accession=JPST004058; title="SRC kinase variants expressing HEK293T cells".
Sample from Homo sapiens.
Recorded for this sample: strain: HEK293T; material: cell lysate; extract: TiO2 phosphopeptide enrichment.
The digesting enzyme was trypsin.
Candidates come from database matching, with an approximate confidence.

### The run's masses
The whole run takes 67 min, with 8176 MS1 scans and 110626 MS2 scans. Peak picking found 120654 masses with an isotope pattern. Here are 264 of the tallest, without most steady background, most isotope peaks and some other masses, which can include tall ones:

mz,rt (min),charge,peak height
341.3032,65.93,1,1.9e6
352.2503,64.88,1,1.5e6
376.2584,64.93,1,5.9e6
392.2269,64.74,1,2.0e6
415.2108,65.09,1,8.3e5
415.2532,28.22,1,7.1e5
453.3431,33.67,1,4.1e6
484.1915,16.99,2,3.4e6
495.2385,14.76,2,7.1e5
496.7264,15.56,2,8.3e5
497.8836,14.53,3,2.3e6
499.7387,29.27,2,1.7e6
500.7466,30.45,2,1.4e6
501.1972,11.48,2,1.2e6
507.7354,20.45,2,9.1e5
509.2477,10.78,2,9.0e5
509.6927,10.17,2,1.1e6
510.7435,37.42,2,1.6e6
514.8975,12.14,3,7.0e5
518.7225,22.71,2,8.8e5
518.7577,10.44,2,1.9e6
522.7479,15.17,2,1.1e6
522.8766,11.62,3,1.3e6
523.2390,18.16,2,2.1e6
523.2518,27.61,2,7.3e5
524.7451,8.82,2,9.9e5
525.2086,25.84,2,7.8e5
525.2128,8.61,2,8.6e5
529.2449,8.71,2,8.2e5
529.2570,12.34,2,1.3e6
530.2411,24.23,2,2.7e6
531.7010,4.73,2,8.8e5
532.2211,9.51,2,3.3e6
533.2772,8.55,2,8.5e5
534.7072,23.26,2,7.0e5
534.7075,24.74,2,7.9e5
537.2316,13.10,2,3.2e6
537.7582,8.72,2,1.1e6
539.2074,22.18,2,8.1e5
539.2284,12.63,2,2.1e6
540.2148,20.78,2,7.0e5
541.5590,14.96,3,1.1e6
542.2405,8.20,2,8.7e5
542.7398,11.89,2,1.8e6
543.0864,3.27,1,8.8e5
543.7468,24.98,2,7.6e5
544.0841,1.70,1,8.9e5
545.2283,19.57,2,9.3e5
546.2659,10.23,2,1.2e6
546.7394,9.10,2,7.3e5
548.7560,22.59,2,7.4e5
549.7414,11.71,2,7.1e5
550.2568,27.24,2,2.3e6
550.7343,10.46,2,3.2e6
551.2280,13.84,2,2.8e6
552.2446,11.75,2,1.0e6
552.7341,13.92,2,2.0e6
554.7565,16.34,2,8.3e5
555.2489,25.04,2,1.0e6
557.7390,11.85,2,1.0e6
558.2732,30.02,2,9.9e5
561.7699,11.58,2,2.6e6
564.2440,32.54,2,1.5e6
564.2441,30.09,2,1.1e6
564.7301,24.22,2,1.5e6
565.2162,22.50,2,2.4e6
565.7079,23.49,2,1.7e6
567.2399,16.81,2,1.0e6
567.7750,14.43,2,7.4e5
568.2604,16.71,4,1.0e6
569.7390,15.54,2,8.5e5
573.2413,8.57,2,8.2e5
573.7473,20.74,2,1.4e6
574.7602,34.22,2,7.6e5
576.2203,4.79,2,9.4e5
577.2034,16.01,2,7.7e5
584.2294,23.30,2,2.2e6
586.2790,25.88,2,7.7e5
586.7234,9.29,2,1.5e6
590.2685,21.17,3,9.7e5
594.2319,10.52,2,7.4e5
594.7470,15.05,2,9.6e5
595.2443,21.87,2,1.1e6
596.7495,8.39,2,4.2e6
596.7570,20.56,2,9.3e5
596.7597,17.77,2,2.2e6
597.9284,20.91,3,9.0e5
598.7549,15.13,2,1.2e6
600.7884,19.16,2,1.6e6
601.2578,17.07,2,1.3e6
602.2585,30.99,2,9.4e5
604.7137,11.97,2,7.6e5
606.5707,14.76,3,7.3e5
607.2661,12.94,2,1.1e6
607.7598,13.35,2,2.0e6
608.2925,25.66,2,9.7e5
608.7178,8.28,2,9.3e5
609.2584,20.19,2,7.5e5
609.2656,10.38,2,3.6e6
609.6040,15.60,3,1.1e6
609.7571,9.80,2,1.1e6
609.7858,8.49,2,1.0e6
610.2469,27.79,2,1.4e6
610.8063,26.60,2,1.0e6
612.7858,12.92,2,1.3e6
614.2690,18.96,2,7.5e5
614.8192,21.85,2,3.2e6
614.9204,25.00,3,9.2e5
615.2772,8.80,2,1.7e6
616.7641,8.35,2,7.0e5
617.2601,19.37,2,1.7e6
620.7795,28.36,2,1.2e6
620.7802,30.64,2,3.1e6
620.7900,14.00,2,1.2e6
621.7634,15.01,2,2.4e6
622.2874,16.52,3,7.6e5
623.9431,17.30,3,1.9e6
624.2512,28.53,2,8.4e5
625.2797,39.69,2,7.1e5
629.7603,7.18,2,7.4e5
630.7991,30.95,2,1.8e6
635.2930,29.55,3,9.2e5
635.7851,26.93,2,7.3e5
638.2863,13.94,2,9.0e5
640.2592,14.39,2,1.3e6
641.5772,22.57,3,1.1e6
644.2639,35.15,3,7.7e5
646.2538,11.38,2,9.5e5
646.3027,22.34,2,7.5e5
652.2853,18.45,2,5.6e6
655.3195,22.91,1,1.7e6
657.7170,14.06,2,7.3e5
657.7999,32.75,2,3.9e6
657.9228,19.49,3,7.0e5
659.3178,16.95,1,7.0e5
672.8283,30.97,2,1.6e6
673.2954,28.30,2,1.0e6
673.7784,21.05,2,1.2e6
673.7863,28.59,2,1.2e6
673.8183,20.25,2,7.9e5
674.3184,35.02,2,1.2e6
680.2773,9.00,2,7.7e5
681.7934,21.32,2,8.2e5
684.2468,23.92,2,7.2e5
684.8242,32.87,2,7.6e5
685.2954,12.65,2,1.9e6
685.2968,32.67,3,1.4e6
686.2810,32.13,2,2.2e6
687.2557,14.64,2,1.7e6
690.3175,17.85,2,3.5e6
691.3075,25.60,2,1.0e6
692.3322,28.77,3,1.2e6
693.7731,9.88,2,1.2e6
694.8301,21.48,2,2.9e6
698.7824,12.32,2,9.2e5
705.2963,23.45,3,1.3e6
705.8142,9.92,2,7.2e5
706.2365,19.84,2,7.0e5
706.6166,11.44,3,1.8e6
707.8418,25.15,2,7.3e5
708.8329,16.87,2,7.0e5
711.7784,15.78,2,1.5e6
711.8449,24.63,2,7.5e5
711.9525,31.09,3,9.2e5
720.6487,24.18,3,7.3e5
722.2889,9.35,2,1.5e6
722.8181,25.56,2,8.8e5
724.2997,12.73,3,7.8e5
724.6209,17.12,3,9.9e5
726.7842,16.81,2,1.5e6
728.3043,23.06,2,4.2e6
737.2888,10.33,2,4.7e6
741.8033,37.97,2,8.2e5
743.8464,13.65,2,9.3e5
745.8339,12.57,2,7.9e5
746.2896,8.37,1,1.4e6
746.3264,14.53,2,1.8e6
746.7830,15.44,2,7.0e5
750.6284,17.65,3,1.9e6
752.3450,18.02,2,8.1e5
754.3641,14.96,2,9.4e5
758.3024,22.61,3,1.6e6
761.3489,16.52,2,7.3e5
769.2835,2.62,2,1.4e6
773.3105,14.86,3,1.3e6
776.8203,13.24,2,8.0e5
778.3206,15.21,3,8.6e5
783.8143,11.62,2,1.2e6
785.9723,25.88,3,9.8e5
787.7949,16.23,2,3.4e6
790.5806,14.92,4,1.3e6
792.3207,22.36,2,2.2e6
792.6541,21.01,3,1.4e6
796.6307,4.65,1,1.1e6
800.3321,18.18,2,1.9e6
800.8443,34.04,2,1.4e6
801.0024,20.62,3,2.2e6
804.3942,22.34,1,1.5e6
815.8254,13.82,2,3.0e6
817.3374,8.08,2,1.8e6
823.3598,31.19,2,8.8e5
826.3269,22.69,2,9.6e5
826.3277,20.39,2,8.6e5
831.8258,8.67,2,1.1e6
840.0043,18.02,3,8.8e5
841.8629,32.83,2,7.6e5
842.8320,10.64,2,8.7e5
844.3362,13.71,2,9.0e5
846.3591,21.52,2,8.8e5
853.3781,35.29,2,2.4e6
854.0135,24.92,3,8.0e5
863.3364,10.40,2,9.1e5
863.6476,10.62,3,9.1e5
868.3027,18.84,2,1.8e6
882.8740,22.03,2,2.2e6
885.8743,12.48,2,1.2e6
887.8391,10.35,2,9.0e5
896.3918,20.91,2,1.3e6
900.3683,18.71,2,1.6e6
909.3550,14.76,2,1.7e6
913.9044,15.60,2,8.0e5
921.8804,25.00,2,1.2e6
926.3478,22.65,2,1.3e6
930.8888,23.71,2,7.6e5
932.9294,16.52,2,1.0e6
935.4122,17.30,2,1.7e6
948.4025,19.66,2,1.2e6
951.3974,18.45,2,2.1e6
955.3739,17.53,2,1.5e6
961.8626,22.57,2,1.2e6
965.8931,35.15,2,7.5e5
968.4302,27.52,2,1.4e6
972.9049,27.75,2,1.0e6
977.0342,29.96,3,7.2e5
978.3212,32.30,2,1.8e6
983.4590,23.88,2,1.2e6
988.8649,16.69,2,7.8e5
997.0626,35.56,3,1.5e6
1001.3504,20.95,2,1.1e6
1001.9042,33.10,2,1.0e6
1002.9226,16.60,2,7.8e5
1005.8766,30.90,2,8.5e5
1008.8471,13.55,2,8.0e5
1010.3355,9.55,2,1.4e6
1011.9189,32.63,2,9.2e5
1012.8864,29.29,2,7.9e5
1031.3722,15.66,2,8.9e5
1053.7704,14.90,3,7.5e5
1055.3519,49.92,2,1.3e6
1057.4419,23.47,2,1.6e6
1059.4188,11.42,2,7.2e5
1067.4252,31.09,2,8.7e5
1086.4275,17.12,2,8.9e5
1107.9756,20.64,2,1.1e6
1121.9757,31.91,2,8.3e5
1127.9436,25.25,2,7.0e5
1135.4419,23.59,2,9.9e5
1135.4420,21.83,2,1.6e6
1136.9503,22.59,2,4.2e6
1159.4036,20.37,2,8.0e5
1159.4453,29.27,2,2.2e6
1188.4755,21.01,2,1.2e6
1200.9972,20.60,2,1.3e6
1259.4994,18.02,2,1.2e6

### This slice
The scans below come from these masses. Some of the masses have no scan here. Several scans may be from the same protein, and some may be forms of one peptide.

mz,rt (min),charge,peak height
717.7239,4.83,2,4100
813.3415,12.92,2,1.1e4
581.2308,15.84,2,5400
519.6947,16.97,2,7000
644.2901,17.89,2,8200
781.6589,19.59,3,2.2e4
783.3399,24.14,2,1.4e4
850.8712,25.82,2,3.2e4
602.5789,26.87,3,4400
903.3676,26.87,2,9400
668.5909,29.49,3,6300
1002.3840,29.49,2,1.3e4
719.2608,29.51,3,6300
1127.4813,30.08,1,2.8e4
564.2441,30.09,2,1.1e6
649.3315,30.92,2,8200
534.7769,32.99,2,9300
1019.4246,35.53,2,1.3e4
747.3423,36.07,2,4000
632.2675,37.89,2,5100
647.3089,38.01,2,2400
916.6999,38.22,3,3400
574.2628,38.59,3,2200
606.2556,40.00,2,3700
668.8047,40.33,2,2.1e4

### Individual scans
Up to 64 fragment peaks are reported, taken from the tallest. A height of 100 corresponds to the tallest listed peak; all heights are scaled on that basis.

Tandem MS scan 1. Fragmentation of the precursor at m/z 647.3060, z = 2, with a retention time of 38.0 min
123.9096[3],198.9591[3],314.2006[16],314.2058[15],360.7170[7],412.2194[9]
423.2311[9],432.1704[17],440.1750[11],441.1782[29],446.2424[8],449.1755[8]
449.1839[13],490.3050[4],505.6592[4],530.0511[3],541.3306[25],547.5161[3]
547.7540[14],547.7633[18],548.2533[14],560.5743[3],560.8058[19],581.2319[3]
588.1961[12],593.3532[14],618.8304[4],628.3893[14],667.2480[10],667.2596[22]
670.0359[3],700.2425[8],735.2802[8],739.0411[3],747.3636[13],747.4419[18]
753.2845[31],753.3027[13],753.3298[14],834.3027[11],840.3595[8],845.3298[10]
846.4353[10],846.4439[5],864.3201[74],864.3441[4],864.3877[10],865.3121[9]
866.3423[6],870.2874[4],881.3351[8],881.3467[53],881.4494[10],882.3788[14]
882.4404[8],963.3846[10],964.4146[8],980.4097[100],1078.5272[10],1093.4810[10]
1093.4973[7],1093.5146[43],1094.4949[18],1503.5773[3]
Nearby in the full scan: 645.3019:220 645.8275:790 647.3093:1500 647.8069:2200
Best hit: SLLVQSY[Phospho]FEK 75% or another sequence or form 25%
Source protein: Zinc finger protein 100 (ZNF100, Q8IYN0), if the peptide is right
Peaks accounted for: b_3 = 314.21, y_3 = 423.23, y_6-H2O^2+ = 432.17, y_6^2+ = 441.18, b_5 = 541.33, y_5-H2O = 735.28, y_5 = 753.28, y_6-NH3 = 864.32, y_6 = 881.35, y_7-NH3 = 963.38, y_7 = 980.41, y_8 = 1093.50

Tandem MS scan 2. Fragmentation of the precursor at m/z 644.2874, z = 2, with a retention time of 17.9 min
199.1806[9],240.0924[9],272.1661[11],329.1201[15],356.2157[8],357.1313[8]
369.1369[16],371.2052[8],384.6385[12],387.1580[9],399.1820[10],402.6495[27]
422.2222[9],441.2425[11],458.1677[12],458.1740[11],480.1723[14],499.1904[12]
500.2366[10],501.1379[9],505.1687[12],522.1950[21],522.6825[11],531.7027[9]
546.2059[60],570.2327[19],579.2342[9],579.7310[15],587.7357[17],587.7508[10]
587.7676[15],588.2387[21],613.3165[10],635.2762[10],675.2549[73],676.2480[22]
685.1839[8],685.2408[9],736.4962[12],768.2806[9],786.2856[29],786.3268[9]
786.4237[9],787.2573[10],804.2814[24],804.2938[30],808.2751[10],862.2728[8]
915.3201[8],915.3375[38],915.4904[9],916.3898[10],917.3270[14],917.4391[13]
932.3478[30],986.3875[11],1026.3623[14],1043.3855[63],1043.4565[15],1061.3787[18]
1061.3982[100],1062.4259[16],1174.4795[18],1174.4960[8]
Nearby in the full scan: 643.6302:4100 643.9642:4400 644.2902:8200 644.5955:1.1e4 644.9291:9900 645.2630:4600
Best hit: ILEQEEY[Phospho]QR 99%
Source protein: Myosin-9 (MYH9, P35579) (or a close relative)
Peaks accounted for: a_2 = 199.18, y_4-H2O^2+ = 329.12, b_3 = 356.22, y_5^2+ = 402.65, y_6-NH3^2+ = 458.17, int. LEQE = 500.24, int. EY[Phospho]Q = 501.14, y_7-H2O^2+ = 522.20, y_7-NH3^2+ = 522.68, y_3 = 546.21, y_8-NH3^2+ = 579.23, y_8^2+ = 587.74, y_8^2+ 13C = 588.24, b_5 = 613.32, p-H2O^2+ = 635.28, y_4 = 675.25, y_5-H2O = 786.29, y_5-NH3 = 787.26, y_5 = 804.29, y_6-NH3 = 915.32, y_6 = 932.35, y_7-H2O = 1043.39, y_7 = 1061.40, y_8 = 1174.48

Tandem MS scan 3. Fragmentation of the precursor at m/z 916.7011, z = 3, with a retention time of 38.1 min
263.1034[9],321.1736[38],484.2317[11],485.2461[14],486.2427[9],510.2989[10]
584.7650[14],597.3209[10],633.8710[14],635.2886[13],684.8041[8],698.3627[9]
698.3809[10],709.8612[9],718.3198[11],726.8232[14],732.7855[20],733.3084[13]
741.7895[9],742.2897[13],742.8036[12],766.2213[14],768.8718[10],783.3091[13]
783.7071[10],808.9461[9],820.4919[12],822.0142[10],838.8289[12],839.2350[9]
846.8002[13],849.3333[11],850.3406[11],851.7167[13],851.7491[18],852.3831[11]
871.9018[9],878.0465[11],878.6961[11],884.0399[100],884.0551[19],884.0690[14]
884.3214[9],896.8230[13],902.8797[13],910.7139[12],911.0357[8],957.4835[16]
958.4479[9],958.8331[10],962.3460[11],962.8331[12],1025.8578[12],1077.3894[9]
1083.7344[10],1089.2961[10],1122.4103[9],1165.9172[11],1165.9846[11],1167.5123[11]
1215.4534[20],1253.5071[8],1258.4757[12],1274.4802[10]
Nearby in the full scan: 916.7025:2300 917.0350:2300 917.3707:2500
Best hit: SLLSHEFQDET[Phospho]DT[Phospho]EEETLYSSK 30% or SLLS[Phospho]HEFQDET[Phospho]DTEEETLYSSK 20% or S[Phospho]LLSHEFQDET[Phospho]DTEEETLYSSK 15% or SLLS[Phospho]HEFQDETDT[Phospho]EEETLYSSK 15% or another sequence or form 20%
Localization is not certain.
Source protein: Carboxypeptidase D (CPD, O75976), if the peptide is right
Fragments explained for the first candidate: y_3 = 321.17, y_4 = 484.23, b_10-H2O^2+ = 584.77, y_5 = 597.32, b_11-H3PO4^2+ = 635.29, y_6 = 698.38, b_12-H2O^2+ = 732.79, b_12^2+ = 741.79, b_12^2+ 13C = 742.29, b_13-H3PO4^2+ = 783.31, p-H3PO4^3+ = 884.04, b_14^2+ = 896.82, p-NH3^3+ = 911.04, y_15-H2O^2+ = 958.83, b_16^2+ = 1025.86, y_18-NH3^2+ = 1165.92, y_20^2+ = 1274.48

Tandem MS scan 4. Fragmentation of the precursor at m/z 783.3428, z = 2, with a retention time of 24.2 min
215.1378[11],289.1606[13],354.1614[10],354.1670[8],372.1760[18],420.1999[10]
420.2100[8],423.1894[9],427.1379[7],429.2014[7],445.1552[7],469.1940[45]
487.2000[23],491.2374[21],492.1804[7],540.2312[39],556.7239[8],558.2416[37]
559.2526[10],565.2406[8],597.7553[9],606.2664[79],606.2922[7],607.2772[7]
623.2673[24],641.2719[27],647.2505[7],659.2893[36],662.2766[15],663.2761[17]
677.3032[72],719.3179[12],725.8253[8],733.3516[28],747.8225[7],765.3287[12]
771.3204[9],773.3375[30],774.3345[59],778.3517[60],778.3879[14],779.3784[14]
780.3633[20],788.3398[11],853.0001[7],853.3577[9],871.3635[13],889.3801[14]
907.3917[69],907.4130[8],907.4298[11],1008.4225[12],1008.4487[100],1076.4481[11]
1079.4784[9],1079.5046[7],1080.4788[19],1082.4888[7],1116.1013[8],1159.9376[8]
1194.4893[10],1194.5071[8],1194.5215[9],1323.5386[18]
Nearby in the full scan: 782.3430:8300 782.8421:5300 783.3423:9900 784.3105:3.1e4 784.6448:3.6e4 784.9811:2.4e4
Best hit: ELEDATETADAMNR 99%
Source protein: Myosin-9 (MYH9, P35579)
Peaks accounted for: a_2 = 215.14, y_2 = 289.16, b_3-H2O = 354.17, b_3 = 372.18, y_3 = 420.20, b_4-H2O = 469.19, b_4 = 487.20, y_4 = 491.24, b_5-H2O = 540.23, b_5 = 558.24, y_11^2+ = 597.76, y_5 = 606.27, b_6-H2O = 641.27, b_6 = 659.29, y_12^2+ = 662.28, y_6 = 677.30, p-H2O^2+ = 774.33, y_7 = 778.35, b_7 = 788.34, b_8-H2O = 871.36, b_8 = 889.38, y_8 = 907.39, y_9 = 1008.45, y_10 = 1079.48, y_11 = 1194.51, y_12 = 1323.54

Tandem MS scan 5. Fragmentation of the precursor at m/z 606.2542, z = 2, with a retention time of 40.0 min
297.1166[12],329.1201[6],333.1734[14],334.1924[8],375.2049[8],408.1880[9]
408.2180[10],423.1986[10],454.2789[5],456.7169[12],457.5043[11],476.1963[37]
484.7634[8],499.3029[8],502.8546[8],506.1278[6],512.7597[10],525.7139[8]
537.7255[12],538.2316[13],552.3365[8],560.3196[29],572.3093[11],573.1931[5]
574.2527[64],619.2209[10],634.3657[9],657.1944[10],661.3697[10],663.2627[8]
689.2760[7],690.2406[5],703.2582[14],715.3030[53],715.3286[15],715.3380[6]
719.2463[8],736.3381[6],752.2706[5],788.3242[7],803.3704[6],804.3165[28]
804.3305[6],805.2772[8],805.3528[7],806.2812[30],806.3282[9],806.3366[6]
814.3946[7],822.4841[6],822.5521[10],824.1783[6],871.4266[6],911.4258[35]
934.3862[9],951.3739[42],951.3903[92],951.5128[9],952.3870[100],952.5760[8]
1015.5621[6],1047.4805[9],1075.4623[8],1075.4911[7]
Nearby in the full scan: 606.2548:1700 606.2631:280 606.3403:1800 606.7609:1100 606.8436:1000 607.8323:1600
Best hit: M[Oxidation]LFDY[Phospho]LADK 90%
Source protein: Eukaryotic translation initiation factor 3 subunit E (EIF3E, P60228)
Peaks accounted for: y_3 = 333.17, b_3 = 408.19, y_7^2+ = 476.20, p-CH4SO^2+ = 574.25, y_6 = 804.32, y_7 = 951.39, y_7 13C = 952.39

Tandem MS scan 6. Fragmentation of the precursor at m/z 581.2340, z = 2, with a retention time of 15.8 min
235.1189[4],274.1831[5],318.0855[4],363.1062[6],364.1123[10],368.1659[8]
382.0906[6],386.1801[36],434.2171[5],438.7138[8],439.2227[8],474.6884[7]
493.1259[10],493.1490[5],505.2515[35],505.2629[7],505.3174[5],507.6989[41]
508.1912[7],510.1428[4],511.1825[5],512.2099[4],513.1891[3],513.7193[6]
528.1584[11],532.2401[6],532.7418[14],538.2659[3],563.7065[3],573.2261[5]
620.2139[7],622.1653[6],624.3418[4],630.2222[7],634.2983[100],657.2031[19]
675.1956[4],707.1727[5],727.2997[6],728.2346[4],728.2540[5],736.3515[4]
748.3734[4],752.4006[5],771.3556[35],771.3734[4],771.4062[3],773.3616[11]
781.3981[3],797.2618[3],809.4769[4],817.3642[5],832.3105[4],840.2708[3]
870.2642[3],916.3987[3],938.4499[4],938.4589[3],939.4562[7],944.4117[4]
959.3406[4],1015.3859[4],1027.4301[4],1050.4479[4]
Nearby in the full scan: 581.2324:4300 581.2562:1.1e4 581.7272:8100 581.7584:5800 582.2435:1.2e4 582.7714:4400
Best hit: FY[Phospho]HEAC[Carbamidomethyl]VR 99%
Source protein: Histone-lysine N-methyltransferase NSD3 (NSD3, Q9BZ95)
Peaks accounted for: y_2 = 274.18, a_2 = 363.11, y_6^2+ = 386.18, y_3 = 434.22, y_4 = 505.25, y_7^2+ = 507.70, b_3-H2O = 510.14, b_3 = 528.16, p-H3PO4^2+ = 532.24, y_5 = 634.30, b_4 = 657.20, b_5 = 728.23, y_6 = 771.36, b_6-H2O = 870.26

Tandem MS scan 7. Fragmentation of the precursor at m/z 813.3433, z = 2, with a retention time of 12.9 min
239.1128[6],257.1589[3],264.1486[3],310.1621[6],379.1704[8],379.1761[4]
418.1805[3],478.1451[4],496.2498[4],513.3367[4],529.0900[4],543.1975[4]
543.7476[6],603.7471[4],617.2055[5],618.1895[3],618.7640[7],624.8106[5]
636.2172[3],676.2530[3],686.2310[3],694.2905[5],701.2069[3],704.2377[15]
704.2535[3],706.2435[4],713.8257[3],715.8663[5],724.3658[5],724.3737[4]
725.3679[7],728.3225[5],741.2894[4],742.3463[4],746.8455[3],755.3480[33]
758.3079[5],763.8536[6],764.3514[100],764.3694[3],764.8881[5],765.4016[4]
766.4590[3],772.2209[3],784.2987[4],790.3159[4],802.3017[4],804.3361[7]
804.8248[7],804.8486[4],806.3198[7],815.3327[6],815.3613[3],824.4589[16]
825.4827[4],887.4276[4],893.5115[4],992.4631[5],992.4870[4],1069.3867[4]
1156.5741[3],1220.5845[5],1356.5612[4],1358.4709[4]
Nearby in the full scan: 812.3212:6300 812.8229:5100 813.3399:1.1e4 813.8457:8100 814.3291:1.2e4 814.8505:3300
Best hit: THS[Phospho]AGTS[Phospho]PTITHQK 65% or THS[Phospho]AGT[Phospho]SPTITHQK 10% or THSAGT[Phospho]S[Phospho]PTITHQK 10%
Localization is not certain.
Source protein: Insulin receptor substrate 1 (IRS1, P35568)
Fragments explained for the first candidate: b_2 = 239.11, y_2-H2O = 257.16, b_4-H3PO4 = 379.17, y_4-NH3 = 496.25, b_6-H2O = 617.21, b_12^2+ = 676.25, y_12^2+ = 694.29, b_7-H3PO4 = 704.24, y_13-H3PO4^2+ = 713.83, p-H3PO4^2+ = 764.35, p-H2O^2+ = 804.34, p-NH3^2+ = 804.82, y_7 = 824.46

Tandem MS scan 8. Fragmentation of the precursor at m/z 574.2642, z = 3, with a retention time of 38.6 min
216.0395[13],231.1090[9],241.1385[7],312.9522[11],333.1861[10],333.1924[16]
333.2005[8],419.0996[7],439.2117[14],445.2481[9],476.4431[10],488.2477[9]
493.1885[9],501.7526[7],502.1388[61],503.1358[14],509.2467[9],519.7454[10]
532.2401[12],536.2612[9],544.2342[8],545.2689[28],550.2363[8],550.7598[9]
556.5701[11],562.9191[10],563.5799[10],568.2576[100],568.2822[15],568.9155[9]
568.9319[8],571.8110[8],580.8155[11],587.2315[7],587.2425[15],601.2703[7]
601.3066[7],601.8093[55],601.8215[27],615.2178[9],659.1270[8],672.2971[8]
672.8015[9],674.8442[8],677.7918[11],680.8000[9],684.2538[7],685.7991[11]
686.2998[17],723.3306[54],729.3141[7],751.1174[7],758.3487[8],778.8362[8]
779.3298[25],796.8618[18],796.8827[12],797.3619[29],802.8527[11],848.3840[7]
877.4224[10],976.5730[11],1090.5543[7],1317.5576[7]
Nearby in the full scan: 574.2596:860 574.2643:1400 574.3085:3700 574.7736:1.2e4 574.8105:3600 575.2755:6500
Best hit: QFY[Phospho]INVEREEWK 99%
Source protein: Eukaryotic initiation factor 4A-I (EIF4A1, P60842) (or a close relative)
Peaks accounted for: y_2 = 333.19, y_7^2+ = 488.25, b_3-NH3 = 502.14, y_8-H2O^2+ = 536.26, int. EREE = 544.23, y_8^2+ = 545.27, p-H2O^3+ = 568.26, int. REEW = 601.27, y_9^2+ = 601.81, b_4-NH3 = 615.22, b_10-H2O^2+ = 685.80, b_10-H2O^2+ 13C = 686.30, y_10^2+ = 723.33, b_11-H2O^2+ = 778.84, b_11-NH3^2+ = 779.33, y_11^2+ = 796.86, y_11^2+ 13C = 797.36

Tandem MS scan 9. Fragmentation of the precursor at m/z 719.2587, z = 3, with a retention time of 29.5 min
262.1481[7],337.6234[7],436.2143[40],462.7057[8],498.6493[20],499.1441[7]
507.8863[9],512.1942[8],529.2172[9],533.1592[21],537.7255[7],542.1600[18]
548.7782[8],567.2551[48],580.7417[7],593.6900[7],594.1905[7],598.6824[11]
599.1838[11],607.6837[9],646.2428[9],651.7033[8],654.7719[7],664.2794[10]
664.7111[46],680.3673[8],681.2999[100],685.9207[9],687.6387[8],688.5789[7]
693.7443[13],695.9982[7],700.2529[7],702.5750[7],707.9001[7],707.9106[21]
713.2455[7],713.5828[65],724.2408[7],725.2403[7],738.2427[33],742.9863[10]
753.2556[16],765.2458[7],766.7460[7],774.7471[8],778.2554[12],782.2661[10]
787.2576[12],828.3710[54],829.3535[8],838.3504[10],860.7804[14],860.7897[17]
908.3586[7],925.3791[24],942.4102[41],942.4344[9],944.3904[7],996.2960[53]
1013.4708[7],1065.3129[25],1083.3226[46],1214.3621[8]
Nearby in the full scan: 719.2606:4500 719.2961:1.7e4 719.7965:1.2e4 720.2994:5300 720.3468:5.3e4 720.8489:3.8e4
Best hit: C[Carbamidomethyl]SSSSSSSSSSSSSSS[Phospho]SSSSSR 15% or C[Carbamidomethyl]SSSSSSSSSSSSSSSS[Phospho]SSSSR 10% or C[Carbamidomethyl]SSSSSSSSSSSSSSSSS[Phospho]SSSR 5% or C[Carbamidomethyl]SSSSSSSSSSSSSS[Phospho]SSSSSSR 5% or another sequence or form 65%
Localization is not certain.
Source protein: Peroxisome proliferator-activated receptor gamma coactivator-related protein 1 (PPRC1, Q5VV67), if the peptide is right
Fragments explained for the first candidate: y_2 = 262.15, y_4 = 436.21, y_14^2+ = 693.74, p-H2O^3+ = 713.25, p-NH3^3+ = 713.58

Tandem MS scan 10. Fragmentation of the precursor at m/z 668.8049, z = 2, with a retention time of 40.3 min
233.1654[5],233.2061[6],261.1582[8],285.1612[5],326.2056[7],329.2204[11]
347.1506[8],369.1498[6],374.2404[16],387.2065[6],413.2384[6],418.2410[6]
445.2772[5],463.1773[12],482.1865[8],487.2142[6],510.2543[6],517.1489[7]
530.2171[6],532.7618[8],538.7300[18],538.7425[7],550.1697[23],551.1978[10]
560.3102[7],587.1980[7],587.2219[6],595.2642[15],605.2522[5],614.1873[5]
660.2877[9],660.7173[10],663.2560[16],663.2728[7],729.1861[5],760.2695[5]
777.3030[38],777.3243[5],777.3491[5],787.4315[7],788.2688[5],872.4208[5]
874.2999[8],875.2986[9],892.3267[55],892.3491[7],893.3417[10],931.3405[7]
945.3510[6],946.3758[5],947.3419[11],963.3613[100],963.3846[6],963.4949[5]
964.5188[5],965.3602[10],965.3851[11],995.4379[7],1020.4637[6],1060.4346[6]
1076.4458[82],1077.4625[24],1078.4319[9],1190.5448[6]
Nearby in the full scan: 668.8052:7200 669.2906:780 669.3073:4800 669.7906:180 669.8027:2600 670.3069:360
Best hit: FLLADNLY[Phospho]C[Carbamidomethyl]K 99%
Source protein: Prefoldin subunit 3 (VBP1, P61758)
Peaks accounted for: a_2 = 233.17, b_2 = 261.16, b_3 = 374.24, int. LLAD = 413.24, b_4 = 445.28, y_7^2+ = 482.19, int. LY[Phospho]C[Carbamidomethyl] = 517.15, y_8-NH3^2+ = 530.22, y_8^2+ = 538.73, y_3 = 550.17, b_5 = 560.31, y_9^2+ = 595.26, p-NH3^2+ = 660.29, y_4 = 663.26, y_5-NH3 = 760.27, y_5 = 777.30, b_7 = 787.43, y_6-H2O = 874.30, y_6-NH3 = 875.30, y_6 = 892.33, y_7-H2O = 945.35, y_7 = 963.36, y_8 = 1076.45

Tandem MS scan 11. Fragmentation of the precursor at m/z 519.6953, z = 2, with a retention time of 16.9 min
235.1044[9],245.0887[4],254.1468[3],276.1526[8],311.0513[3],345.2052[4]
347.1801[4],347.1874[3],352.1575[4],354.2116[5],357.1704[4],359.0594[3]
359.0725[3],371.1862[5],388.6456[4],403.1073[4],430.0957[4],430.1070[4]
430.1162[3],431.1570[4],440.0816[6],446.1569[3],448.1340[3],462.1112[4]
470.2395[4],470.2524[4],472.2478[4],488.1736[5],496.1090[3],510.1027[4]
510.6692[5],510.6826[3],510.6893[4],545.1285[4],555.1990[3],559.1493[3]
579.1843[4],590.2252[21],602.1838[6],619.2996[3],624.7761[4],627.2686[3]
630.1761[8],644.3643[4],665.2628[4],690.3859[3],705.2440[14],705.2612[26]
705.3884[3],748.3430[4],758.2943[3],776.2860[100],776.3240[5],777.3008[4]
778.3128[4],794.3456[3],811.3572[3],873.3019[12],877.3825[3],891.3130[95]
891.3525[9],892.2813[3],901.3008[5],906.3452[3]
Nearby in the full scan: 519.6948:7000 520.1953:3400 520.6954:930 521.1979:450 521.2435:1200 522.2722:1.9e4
Best hit: FDADY[Phospho]AEK 99%
Source protein: Sulfotransferase 1A1 (SULT1A1, P50225) (or a close relative)
Peaks accounted for: a_2 = 235.10, b_2-H2O = 245.09, y_2 = 276.15, y_3 = 347.19, y_6^2+ = 388.65, b_4-H2O = 431.16, y_7^2+ = 446.16, p-H2O^2+ = 510.69, int. DADY[Phospho] = 545.13, y_4 = 590.23, y_5 = 705.24, y_6 = 776.29, y_7-H2O = 873.30, y_7 = 891.31, b_7 = 892.28

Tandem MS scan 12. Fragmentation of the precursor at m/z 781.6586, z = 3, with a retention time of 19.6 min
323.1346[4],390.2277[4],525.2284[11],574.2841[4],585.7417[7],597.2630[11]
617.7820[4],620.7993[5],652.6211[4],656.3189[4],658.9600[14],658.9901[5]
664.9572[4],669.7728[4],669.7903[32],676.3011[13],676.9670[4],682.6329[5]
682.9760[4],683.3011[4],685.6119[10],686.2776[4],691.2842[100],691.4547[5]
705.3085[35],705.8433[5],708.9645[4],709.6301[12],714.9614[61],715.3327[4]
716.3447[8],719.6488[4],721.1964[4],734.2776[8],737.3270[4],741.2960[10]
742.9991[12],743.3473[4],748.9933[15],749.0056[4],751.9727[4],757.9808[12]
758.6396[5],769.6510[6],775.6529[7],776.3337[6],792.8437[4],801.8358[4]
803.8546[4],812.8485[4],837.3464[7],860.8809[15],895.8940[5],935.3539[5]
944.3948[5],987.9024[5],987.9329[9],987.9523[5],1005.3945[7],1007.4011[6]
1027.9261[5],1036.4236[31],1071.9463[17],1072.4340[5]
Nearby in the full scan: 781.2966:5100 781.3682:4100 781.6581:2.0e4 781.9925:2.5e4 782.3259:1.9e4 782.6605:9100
Best hit: AEAPSS[Phospho]PDVAPAGKEDS[Phospho]PSASGR 60% or AEAPSS[Phospho]PDVAPAGKEDSPS[Phospho]ASGR 15% or AEAPSS[Phospho]PDVAPAGKEDSPSAS[Phospho]GR 10% or AEAPS[Phospho]SPDVAPAGKEDS[Phospho]PSASGR 10%
Localization is not certain.
Source protein: PHD and RING finger domain-containing protein 1 (PHRF1, Q9P1Y6)
Fragments explained for the first candidate: b_6-H3PO4 = 525.23, y_11^2+ = 585.74, y_13-H3PO4^2+ = 620.80, y_14-H3PO4^2+ = 656.32, y_13^2+ = 669.79, y_20^3+ = 691.28, y_14^2+ = 705.31, y_15-H3PO4^2+ = 705.84, y_21^3+ = 714.96, y_7 = 741.30, p-H3PO4^3+ = 748.99, y_22^3+ = 757.98, p-H2O^3+ = 775.65, b_16-H2O^2+ = 792.84, b_16^2+ = 801.84, y_16-NH3^2+ = 803.85, y_17^2+ = 860.88, y_18^2+ = 944.39, y_19^2+ = 987.90, b_10 = 1005.39, y_20-NH3^2+ = 1027.93, y_20^2+ = 1036.42, y_21^2+ = 1071.95

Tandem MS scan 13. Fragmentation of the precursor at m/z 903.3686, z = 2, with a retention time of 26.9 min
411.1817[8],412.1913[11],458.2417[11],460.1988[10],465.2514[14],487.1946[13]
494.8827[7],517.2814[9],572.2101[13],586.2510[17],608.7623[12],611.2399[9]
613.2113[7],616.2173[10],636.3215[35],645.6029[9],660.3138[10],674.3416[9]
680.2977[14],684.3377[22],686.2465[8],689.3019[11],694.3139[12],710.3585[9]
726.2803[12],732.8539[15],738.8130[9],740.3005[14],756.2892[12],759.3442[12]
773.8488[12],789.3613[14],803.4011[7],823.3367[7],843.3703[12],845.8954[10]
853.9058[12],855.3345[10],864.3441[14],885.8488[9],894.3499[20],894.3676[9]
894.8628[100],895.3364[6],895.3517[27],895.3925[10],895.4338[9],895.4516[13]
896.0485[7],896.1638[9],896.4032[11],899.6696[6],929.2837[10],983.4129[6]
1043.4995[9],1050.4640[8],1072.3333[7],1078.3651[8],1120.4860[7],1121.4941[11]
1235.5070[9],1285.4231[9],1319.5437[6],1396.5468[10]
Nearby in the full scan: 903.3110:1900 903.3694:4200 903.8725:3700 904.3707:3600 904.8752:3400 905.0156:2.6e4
Best hit: C[Carbamidomethyl]HLC[Carbamidomethyl]DY[Phospho]AAVDSSSLK 99%
Source protein: Zinc finger protein 64 (ZFP64, Q9NTW7)
Peaks accounted for: b_3 = 411.18, y_6 = 636.32, b_5 = 686.25, y_14^2+ = 823.34, p-H2O^2+ = 894.37, p-NH3^2+ = 894.86, b_6 = 929.28, y_10 = 1120.49, y_11 = 1235.51, b_10 = 1285.42

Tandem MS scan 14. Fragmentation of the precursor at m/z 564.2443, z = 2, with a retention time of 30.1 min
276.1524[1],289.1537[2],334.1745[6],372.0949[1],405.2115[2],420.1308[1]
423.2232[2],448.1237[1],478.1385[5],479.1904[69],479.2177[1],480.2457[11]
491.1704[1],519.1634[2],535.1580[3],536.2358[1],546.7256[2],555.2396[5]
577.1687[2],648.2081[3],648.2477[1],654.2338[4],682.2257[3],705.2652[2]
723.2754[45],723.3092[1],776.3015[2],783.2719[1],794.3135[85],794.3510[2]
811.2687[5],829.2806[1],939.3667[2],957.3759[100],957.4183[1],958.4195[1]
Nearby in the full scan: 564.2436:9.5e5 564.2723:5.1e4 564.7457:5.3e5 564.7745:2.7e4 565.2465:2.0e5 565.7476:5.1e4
Best hit: GIYAY[Phospho]GFEK 99%
Source protein: Eukaryotic initiation factor 4A-I (EIF4A1, P60842) (or a close relative)
Peaks accounted for: y_2 = 276.15, b_3 = 334.17, int. AY[Phospho]G = 372.09, b_4 = 405.21, y_3 = 423.22, int. Y[Phospho]GF = 448.12, int. YAY[Phospho] = 478.14, y_7^2+ = 479.19, y_4 = 480.25, int. AY[Phospho]GF = 519.16, int. YAY[Phospho]G = 535.16, p-H2O^2+ = 555.24, int. Y[Phospho]GFE = 577.17, b_5 = 648.25, b_6 = 705.27, y_5 = 723.28, y_6-H2O = 776.30, y_6 = 794.31, y_7-H2O = 939.37, y_7 = 957.38

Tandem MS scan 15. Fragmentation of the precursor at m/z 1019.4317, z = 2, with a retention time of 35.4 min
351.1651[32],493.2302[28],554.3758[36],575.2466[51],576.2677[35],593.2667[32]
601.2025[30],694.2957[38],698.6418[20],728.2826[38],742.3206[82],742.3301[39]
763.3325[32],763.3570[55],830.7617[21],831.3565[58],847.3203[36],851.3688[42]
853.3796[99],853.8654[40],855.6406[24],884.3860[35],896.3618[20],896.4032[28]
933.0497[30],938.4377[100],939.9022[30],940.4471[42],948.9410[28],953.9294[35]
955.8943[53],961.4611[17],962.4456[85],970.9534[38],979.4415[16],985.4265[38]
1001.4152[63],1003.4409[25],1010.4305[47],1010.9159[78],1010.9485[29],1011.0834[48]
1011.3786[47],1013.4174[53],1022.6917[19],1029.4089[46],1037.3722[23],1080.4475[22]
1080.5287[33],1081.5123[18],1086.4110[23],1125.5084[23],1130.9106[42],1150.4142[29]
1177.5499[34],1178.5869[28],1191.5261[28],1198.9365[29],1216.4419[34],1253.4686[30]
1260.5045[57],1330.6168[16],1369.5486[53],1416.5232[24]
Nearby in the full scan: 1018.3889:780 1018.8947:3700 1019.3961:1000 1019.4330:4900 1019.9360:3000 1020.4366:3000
Best hit: QSYVDTS[Phospho]PAAPVSYADMR 80% or QSYVDT[Phospho]SPAAPVSYADMR 10% or another sequence or form 10%
Localization is not certain.
Source protein: Insulin receptor substrate 1 (IRS1, P35568)
Fragments explained for the first candidate: a_3 = 351.17, b_5-H2O = 575.25, b_5 = 593.27, b_6 = 694.30, y_6 = 742.32, b_7-H3PO4 = 763.33, y_8 = 938.44, p-H2O^2+ = 1010.43, p-NH3^2+ = 1010.92, b_9-H2O = 1011.38, b_9 = 1029.41, y_10 = 1080.53, y_11 = 1177.55

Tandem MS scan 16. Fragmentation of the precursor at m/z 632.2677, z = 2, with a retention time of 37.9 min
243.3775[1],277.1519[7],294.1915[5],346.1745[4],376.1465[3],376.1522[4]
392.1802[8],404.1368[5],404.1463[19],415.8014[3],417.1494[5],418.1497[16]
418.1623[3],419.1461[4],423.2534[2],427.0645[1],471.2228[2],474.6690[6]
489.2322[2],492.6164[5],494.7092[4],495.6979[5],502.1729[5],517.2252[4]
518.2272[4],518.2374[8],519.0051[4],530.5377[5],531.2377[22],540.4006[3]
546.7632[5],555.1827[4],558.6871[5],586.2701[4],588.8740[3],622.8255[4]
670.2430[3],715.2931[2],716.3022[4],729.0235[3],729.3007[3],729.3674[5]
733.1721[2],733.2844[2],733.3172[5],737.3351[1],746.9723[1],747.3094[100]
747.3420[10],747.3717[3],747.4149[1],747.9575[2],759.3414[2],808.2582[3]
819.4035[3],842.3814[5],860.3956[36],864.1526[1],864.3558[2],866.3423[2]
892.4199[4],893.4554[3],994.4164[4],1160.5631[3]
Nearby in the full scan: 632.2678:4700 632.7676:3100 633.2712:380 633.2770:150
Best hit: [Gln->pyro-Glu]-QEYLDTLY[Phospho]R 99%
Source protein: Eukaryotic translation initiation factor 3 subunit E (EIF3E, P60228)
Peaks accounted for: a_3 = 376.15, int. YLD = 392.18, b_3 = 404.15, y_2 = 418.15, a_4 = 489.23, b_4 = 517.23, y_3 = 531.24, b_6-H2O = 715.29, y_5-H2O = 729.30, y_5 = 747.31, y_6-H2O = 842.38, y_6 = 860.40

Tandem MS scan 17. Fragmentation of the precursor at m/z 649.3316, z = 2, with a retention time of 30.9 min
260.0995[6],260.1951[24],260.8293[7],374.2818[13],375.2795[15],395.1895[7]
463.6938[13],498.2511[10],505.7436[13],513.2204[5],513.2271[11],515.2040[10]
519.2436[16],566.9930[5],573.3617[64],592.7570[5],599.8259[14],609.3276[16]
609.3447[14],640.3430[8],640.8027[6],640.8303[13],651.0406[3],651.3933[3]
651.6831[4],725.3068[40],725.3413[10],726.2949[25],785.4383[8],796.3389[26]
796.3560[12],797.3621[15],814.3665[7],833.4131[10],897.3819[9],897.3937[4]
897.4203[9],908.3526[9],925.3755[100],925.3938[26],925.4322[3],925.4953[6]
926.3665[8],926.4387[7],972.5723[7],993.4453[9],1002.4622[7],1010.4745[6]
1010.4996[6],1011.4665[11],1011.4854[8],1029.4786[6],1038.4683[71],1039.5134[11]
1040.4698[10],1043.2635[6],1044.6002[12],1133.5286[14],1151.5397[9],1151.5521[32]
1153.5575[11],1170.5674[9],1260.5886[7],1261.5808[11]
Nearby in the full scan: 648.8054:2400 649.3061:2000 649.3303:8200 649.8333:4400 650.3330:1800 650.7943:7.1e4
Best hit: RLY[Phospho]PDAEIIK 99%
Source protein: Histone-lysine N-methyltransferase NSD3 (NSD3, Q9BZ95)
Peaks accounted for: y_2 = 260.20, b_3 = 513.22, y_5 = 573.36, b_5 = 725.31, y_7 = 785.44, b_6 = 796.34, a_7 = 897.38, b_7-NH3 = 908.35, b_7 = 925.38, y_8-H2O = 1010.47, y_8-H2O 13C = 1011.49, b_8 = 1038.47, b_9-H2O = 1133.53, b_9 = 1151.55

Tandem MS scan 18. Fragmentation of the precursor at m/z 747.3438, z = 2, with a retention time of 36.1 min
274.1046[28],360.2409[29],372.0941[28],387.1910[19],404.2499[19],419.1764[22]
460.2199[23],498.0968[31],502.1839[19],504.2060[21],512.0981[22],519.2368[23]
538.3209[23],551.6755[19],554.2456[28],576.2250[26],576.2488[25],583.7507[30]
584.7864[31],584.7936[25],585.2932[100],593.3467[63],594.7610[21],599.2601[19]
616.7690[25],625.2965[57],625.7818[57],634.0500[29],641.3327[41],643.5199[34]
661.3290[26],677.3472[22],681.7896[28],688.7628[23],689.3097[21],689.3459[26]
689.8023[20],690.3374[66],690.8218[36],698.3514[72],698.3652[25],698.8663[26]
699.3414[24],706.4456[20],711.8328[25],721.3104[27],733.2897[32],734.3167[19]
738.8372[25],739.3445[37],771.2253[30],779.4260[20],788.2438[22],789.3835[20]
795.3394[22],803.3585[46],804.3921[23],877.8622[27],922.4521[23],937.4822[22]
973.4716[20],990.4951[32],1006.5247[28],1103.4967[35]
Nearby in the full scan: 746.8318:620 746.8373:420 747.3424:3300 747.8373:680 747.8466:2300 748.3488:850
Best hit: NLYS[Phospho]DDIPHALR 99%
Source protein: Eukaryotic translation initiation factor 3 subunit E (EIF3E, P60228)
Peaks accounted for: b_4-H3PO4 = 460.22, b_9-H3PO4^2+ = 519.24, y_10-H3PO4^2+ = 584.79, y_5 = 593.35, y_11-H3PO4^2+ = 641.33, p-H3PO4^2+ = 698.35, y_6 = 706.45, p-NH3^2+ = 738.84, p-NH3^2+ 13C = 739.34, b_6-NH3 = 771.23, b_6 = 788.24, b_7-H3PO4 = 803.36, y_9 = 1103.50

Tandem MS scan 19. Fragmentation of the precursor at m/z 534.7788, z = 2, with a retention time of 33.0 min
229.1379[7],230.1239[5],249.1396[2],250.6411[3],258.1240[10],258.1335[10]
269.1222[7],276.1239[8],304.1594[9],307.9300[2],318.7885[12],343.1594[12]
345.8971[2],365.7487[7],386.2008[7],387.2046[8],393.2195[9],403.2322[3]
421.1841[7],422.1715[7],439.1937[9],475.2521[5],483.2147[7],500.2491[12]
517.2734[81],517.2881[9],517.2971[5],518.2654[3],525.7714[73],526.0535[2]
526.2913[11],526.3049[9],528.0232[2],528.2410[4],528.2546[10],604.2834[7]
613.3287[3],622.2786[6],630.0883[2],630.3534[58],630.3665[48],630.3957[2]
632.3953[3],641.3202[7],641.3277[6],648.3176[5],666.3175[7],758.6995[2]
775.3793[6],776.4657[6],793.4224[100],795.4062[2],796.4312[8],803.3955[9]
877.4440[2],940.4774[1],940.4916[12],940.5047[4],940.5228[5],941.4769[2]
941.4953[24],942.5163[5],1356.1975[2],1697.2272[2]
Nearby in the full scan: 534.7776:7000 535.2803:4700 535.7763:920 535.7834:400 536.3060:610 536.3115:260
Best hit: QFYINVER 99%
Source protein: Eukaryotic initiation factor 4A-I (EIF4A1, P60842) (or a close relative)
Peaks accounted for: b_2-H2O = 258.12, y_2 = 304.16, int. NVE = 343.16, y_3-NH3 = 386.20, y_3 = 403.23, b_3-H2O = 421.18, b_3-NH3 = 422.17, b_3 = 439.19, y_4-NH3 = 500.25, y_4 = 517.27, p-H2O^2+ = 525.77, y_5-NH3 = 613.33, y_5 = 630.35, b_5-H2O = 648.32, b_5 = 666.32, y_6 = 793.42, y_7 = 940.49

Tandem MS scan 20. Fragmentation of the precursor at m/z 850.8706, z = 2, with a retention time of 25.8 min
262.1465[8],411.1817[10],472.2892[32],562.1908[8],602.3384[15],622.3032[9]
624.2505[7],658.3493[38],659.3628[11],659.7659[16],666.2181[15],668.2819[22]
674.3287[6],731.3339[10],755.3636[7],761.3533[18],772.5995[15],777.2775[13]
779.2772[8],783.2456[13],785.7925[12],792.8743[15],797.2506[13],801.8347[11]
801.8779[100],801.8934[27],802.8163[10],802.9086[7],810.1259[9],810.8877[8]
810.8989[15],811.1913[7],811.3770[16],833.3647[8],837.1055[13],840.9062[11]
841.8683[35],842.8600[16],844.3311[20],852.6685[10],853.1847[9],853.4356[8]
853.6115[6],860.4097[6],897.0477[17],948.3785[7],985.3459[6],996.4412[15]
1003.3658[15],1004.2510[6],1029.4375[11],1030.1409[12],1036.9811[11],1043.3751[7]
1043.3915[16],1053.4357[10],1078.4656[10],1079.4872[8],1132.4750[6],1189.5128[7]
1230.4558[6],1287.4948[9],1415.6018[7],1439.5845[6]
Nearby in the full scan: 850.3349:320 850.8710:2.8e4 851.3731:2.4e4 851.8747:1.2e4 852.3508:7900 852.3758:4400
Best hit: RGSLEMS[Phospho]SDGEPLSR 75% or RGSLEMSS[Phospho]DGEPLSR 15%
Localization is not certain.
Source protein: Zinc finger protein AEBP2 (AEBP2, Q6ZN18)
Fragments explained for the first candidate: y_2 = 262.15, y_4 = 472.29, y_6 = 658.35, b_6 = 674.33, y_7-H2O = 755.36, p-H3PO4^2+ = 801.88, p-H2O^2+ = 841.87, y_8 = 860.41, b_9 = 1043.39, y_11-H3PO4 = 1189.51, y_11 = 1287.49, b_13 = 1439.58

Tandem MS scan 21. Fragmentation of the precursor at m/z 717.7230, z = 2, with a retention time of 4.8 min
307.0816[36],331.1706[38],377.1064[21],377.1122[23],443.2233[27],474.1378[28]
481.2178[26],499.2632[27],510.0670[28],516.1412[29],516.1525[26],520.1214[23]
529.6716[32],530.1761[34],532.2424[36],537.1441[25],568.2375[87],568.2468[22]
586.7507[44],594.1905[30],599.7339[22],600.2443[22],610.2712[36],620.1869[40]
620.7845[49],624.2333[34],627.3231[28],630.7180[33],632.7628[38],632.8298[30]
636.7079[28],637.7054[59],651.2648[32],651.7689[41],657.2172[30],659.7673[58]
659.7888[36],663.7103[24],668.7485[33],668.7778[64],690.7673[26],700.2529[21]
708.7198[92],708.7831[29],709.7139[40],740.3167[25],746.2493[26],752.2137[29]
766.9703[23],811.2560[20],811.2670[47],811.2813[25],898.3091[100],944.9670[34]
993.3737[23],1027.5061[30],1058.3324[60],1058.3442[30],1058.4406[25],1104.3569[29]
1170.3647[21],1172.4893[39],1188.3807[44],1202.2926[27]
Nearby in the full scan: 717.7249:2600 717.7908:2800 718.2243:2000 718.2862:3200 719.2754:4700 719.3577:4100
Best hit: C[Carbamidomethyl]SEC[Carbamidomethyl]SY[Phospho]SC[Carbamidomethyl]SSK 99%
Source protein: a variant or close relative of Zinc finger protein 64 (ZFP64, Q9NTW7)
Peaks accounted for: b_3 = 377.11, y_8^2+ = 529.67, y_8^2+ 13C = 530.18, b_4 = 537.14, y_5 = 568.24, y_9^2+ = 594.19, y_10^2+ = 637.71, p-H2O^2+ = 708.72, y_6 = 811.27, y_7 = 898.31, y_8 = 1058.33

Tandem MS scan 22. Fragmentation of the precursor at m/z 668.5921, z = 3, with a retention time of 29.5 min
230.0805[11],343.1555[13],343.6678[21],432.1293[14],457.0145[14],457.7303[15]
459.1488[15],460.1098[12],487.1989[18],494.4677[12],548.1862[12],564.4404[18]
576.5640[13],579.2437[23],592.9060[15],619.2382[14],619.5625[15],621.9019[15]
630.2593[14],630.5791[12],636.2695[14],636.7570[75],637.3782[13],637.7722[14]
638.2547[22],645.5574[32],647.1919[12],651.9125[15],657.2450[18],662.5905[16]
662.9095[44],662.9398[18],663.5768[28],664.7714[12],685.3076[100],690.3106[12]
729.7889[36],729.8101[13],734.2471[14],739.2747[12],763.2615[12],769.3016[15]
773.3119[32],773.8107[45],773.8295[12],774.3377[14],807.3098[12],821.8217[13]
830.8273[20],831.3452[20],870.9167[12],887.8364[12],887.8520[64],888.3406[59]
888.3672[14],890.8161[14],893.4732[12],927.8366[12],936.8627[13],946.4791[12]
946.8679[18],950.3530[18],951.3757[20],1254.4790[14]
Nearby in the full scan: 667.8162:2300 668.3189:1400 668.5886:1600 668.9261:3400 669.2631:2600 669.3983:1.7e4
Best hit: NDNDSWDY[Phospho]TKPY[Phospho]LGR 99%
Source protein: Heterogeneous nuclear ribonucleoprotein L-like (HNRNPLL, Q8WVV9)
Peaks accounted for: b_2 = 230.08, y_5^2+ = 343.16, y_7^2+ = 457.73, b_4 = 459.15, int. DY[Phospho]T = 460.11, y_8^2+ = 579.24, y_14^3+ = 630.58, y_9^2+ = 636.76, p-H2O^3+ = 662.59, p-NH3^3+ = 662.91, y_5 = 685.31, y_10^2+ = 729.79, y_11^2+ = 773.31, y_11^2+ 13C = 773.81, y_12-H2O^2+ = 821.82, y_12^2+ = 830.83, y_13^2+ = 887.85, y_14-NH3^2+ = 936.86, y_9-H2O = 1254.48

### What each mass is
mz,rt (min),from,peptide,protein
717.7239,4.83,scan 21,C[Carbamidomethyl]SEC[Carbamidomethyl]SY[Phospho]SC[Carbamidomethyl]SSK,a variant or close relative of ZFP64
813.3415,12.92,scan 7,THS[Phospho]AGTS[Phospho]PTITHQK (site uncertain),IRS1
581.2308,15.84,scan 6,FY[Phospho]HEAC[Carbamidomethyl]VR,NSD3
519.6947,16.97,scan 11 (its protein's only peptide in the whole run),FDADY[Phospho]AEK,SULT1A1 (or a close relative) (rests on one peptide)
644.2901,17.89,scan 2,ILEQEEY[Phospho]QR,MYH9 (or a close relative)
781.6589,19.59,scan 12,AEAPSS[Phospho]PDVAPAGKEDS[Phospho]PSASGR (site uncertain),PHRF1
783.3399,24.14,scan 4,ELEDATETADAMNR,MYH9
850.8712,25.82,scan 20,RGSLEMS[Phospho]SDGEPLSR (site uncertain),AEBP2
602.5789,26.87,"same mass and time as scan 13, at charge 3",C[Carbamidomethyl]HLC[Carbamidomethyl]DY[Phospho]AAVDSSSLK,ZFP64
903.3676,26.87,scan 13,C[Carbamidomethyl]HLC[Carbamidomethyl]DY[Phospho]AAVDSSSLK,ZFP64
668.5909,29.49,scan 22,NDNDSWDY[Phospho]TKPY[Phospho]LGR,HNRNPLL
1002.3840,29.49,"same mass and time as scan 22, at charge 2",NDNDSWDY[Phospho]TKPY[Phospho]LGR,HNRNPLL
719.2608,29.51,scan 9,C[Carbamidomethyl]SSSSSSSSSSSSSSS[Phospho]SSSSSR (only a guess),"PPRC1, if the peptide is right"
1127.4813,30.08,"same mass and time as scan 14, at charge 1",GIYAY[Phospho]GFEK,EIF4A1 (or a close relative)
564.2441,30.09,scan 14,GIYAY[Phospho]GFEK,EIF4A1 (or a close relative)
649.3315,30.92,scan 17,RLY[Phospho]PDAEIIK,NSD3
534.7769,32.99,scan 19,QFYINVER,EIF4A1 (or a close relative)
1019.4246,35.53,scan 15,QSYVDTS[Phospho]PAAPVSYADMR (site uncertain),IRS1
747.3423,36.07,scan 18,NLYS[Phospho]DDIPHALR,EIF3E
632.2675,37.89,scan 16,[Gln->pyro-Glu]-QEYLDTLY[Phospho]R,EIF3E
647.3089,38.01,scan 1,SLLVQSY[Phospho]FEK (uncertain),"ZNF100, if the peptide is right"
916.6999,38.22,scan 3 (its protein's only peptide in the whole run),SLLSHEFQDET[Phospho]DT[Phospho]EEETLYSSK (only a guess),"CPD, if the peptide is right (rests on one peptide)"
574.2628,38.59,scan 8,QFY[Phospho]INVEREEWK,EIF4A1 (or a close relative)
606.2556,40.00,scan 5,M[Oxidation]LFDY[Phospho]LADK,EIF3E
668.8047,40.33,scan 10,FLLADNLY[Phospho]C[Carbamidomethyl]K,VBP1

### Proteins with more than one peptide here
- Scans 2 and 4: 2 peptides of Myosin-9 (MYH9, P35579). These scans cover residues 486-494 and 1899-1912 of its 1960 residues. 1 of the peptides could also come from a close relative.
- Scans 5, 16 and 18: 3 peptides of Eukaryotic translation initiation factor 3 subunit E (EIF3E, P60228). These scans cover residues 60-71, 112-120 and 125-133 of its 445 residues.
- Scans 6 and 17: 2 peptides of Histone-lysine N-methyltransferase NSD3 (NSD3, Q9BZ95). These scans cover residues 773-780 and 1142-1151 of its 1437 residues.
- Scans 7 and 15: 2 peptides of Insulin receptor substrate 1 (IRS1, P35568). These scans cover residues 525-538 and 999-1016 of its 1242 residues.
- Scans 8, 14 and 19: 3 peptides of Eukaryotic initiation factor 4A-I (EIF4A1, P60842). These scans cover residues 46-54 and 248-259 of its 406 residues. Each could also come from a close relative.
- Scans 13 and 21: 2 peptides of Zinc finger protein 64 (ZFP64, Q9NTW7) or of its close relatives.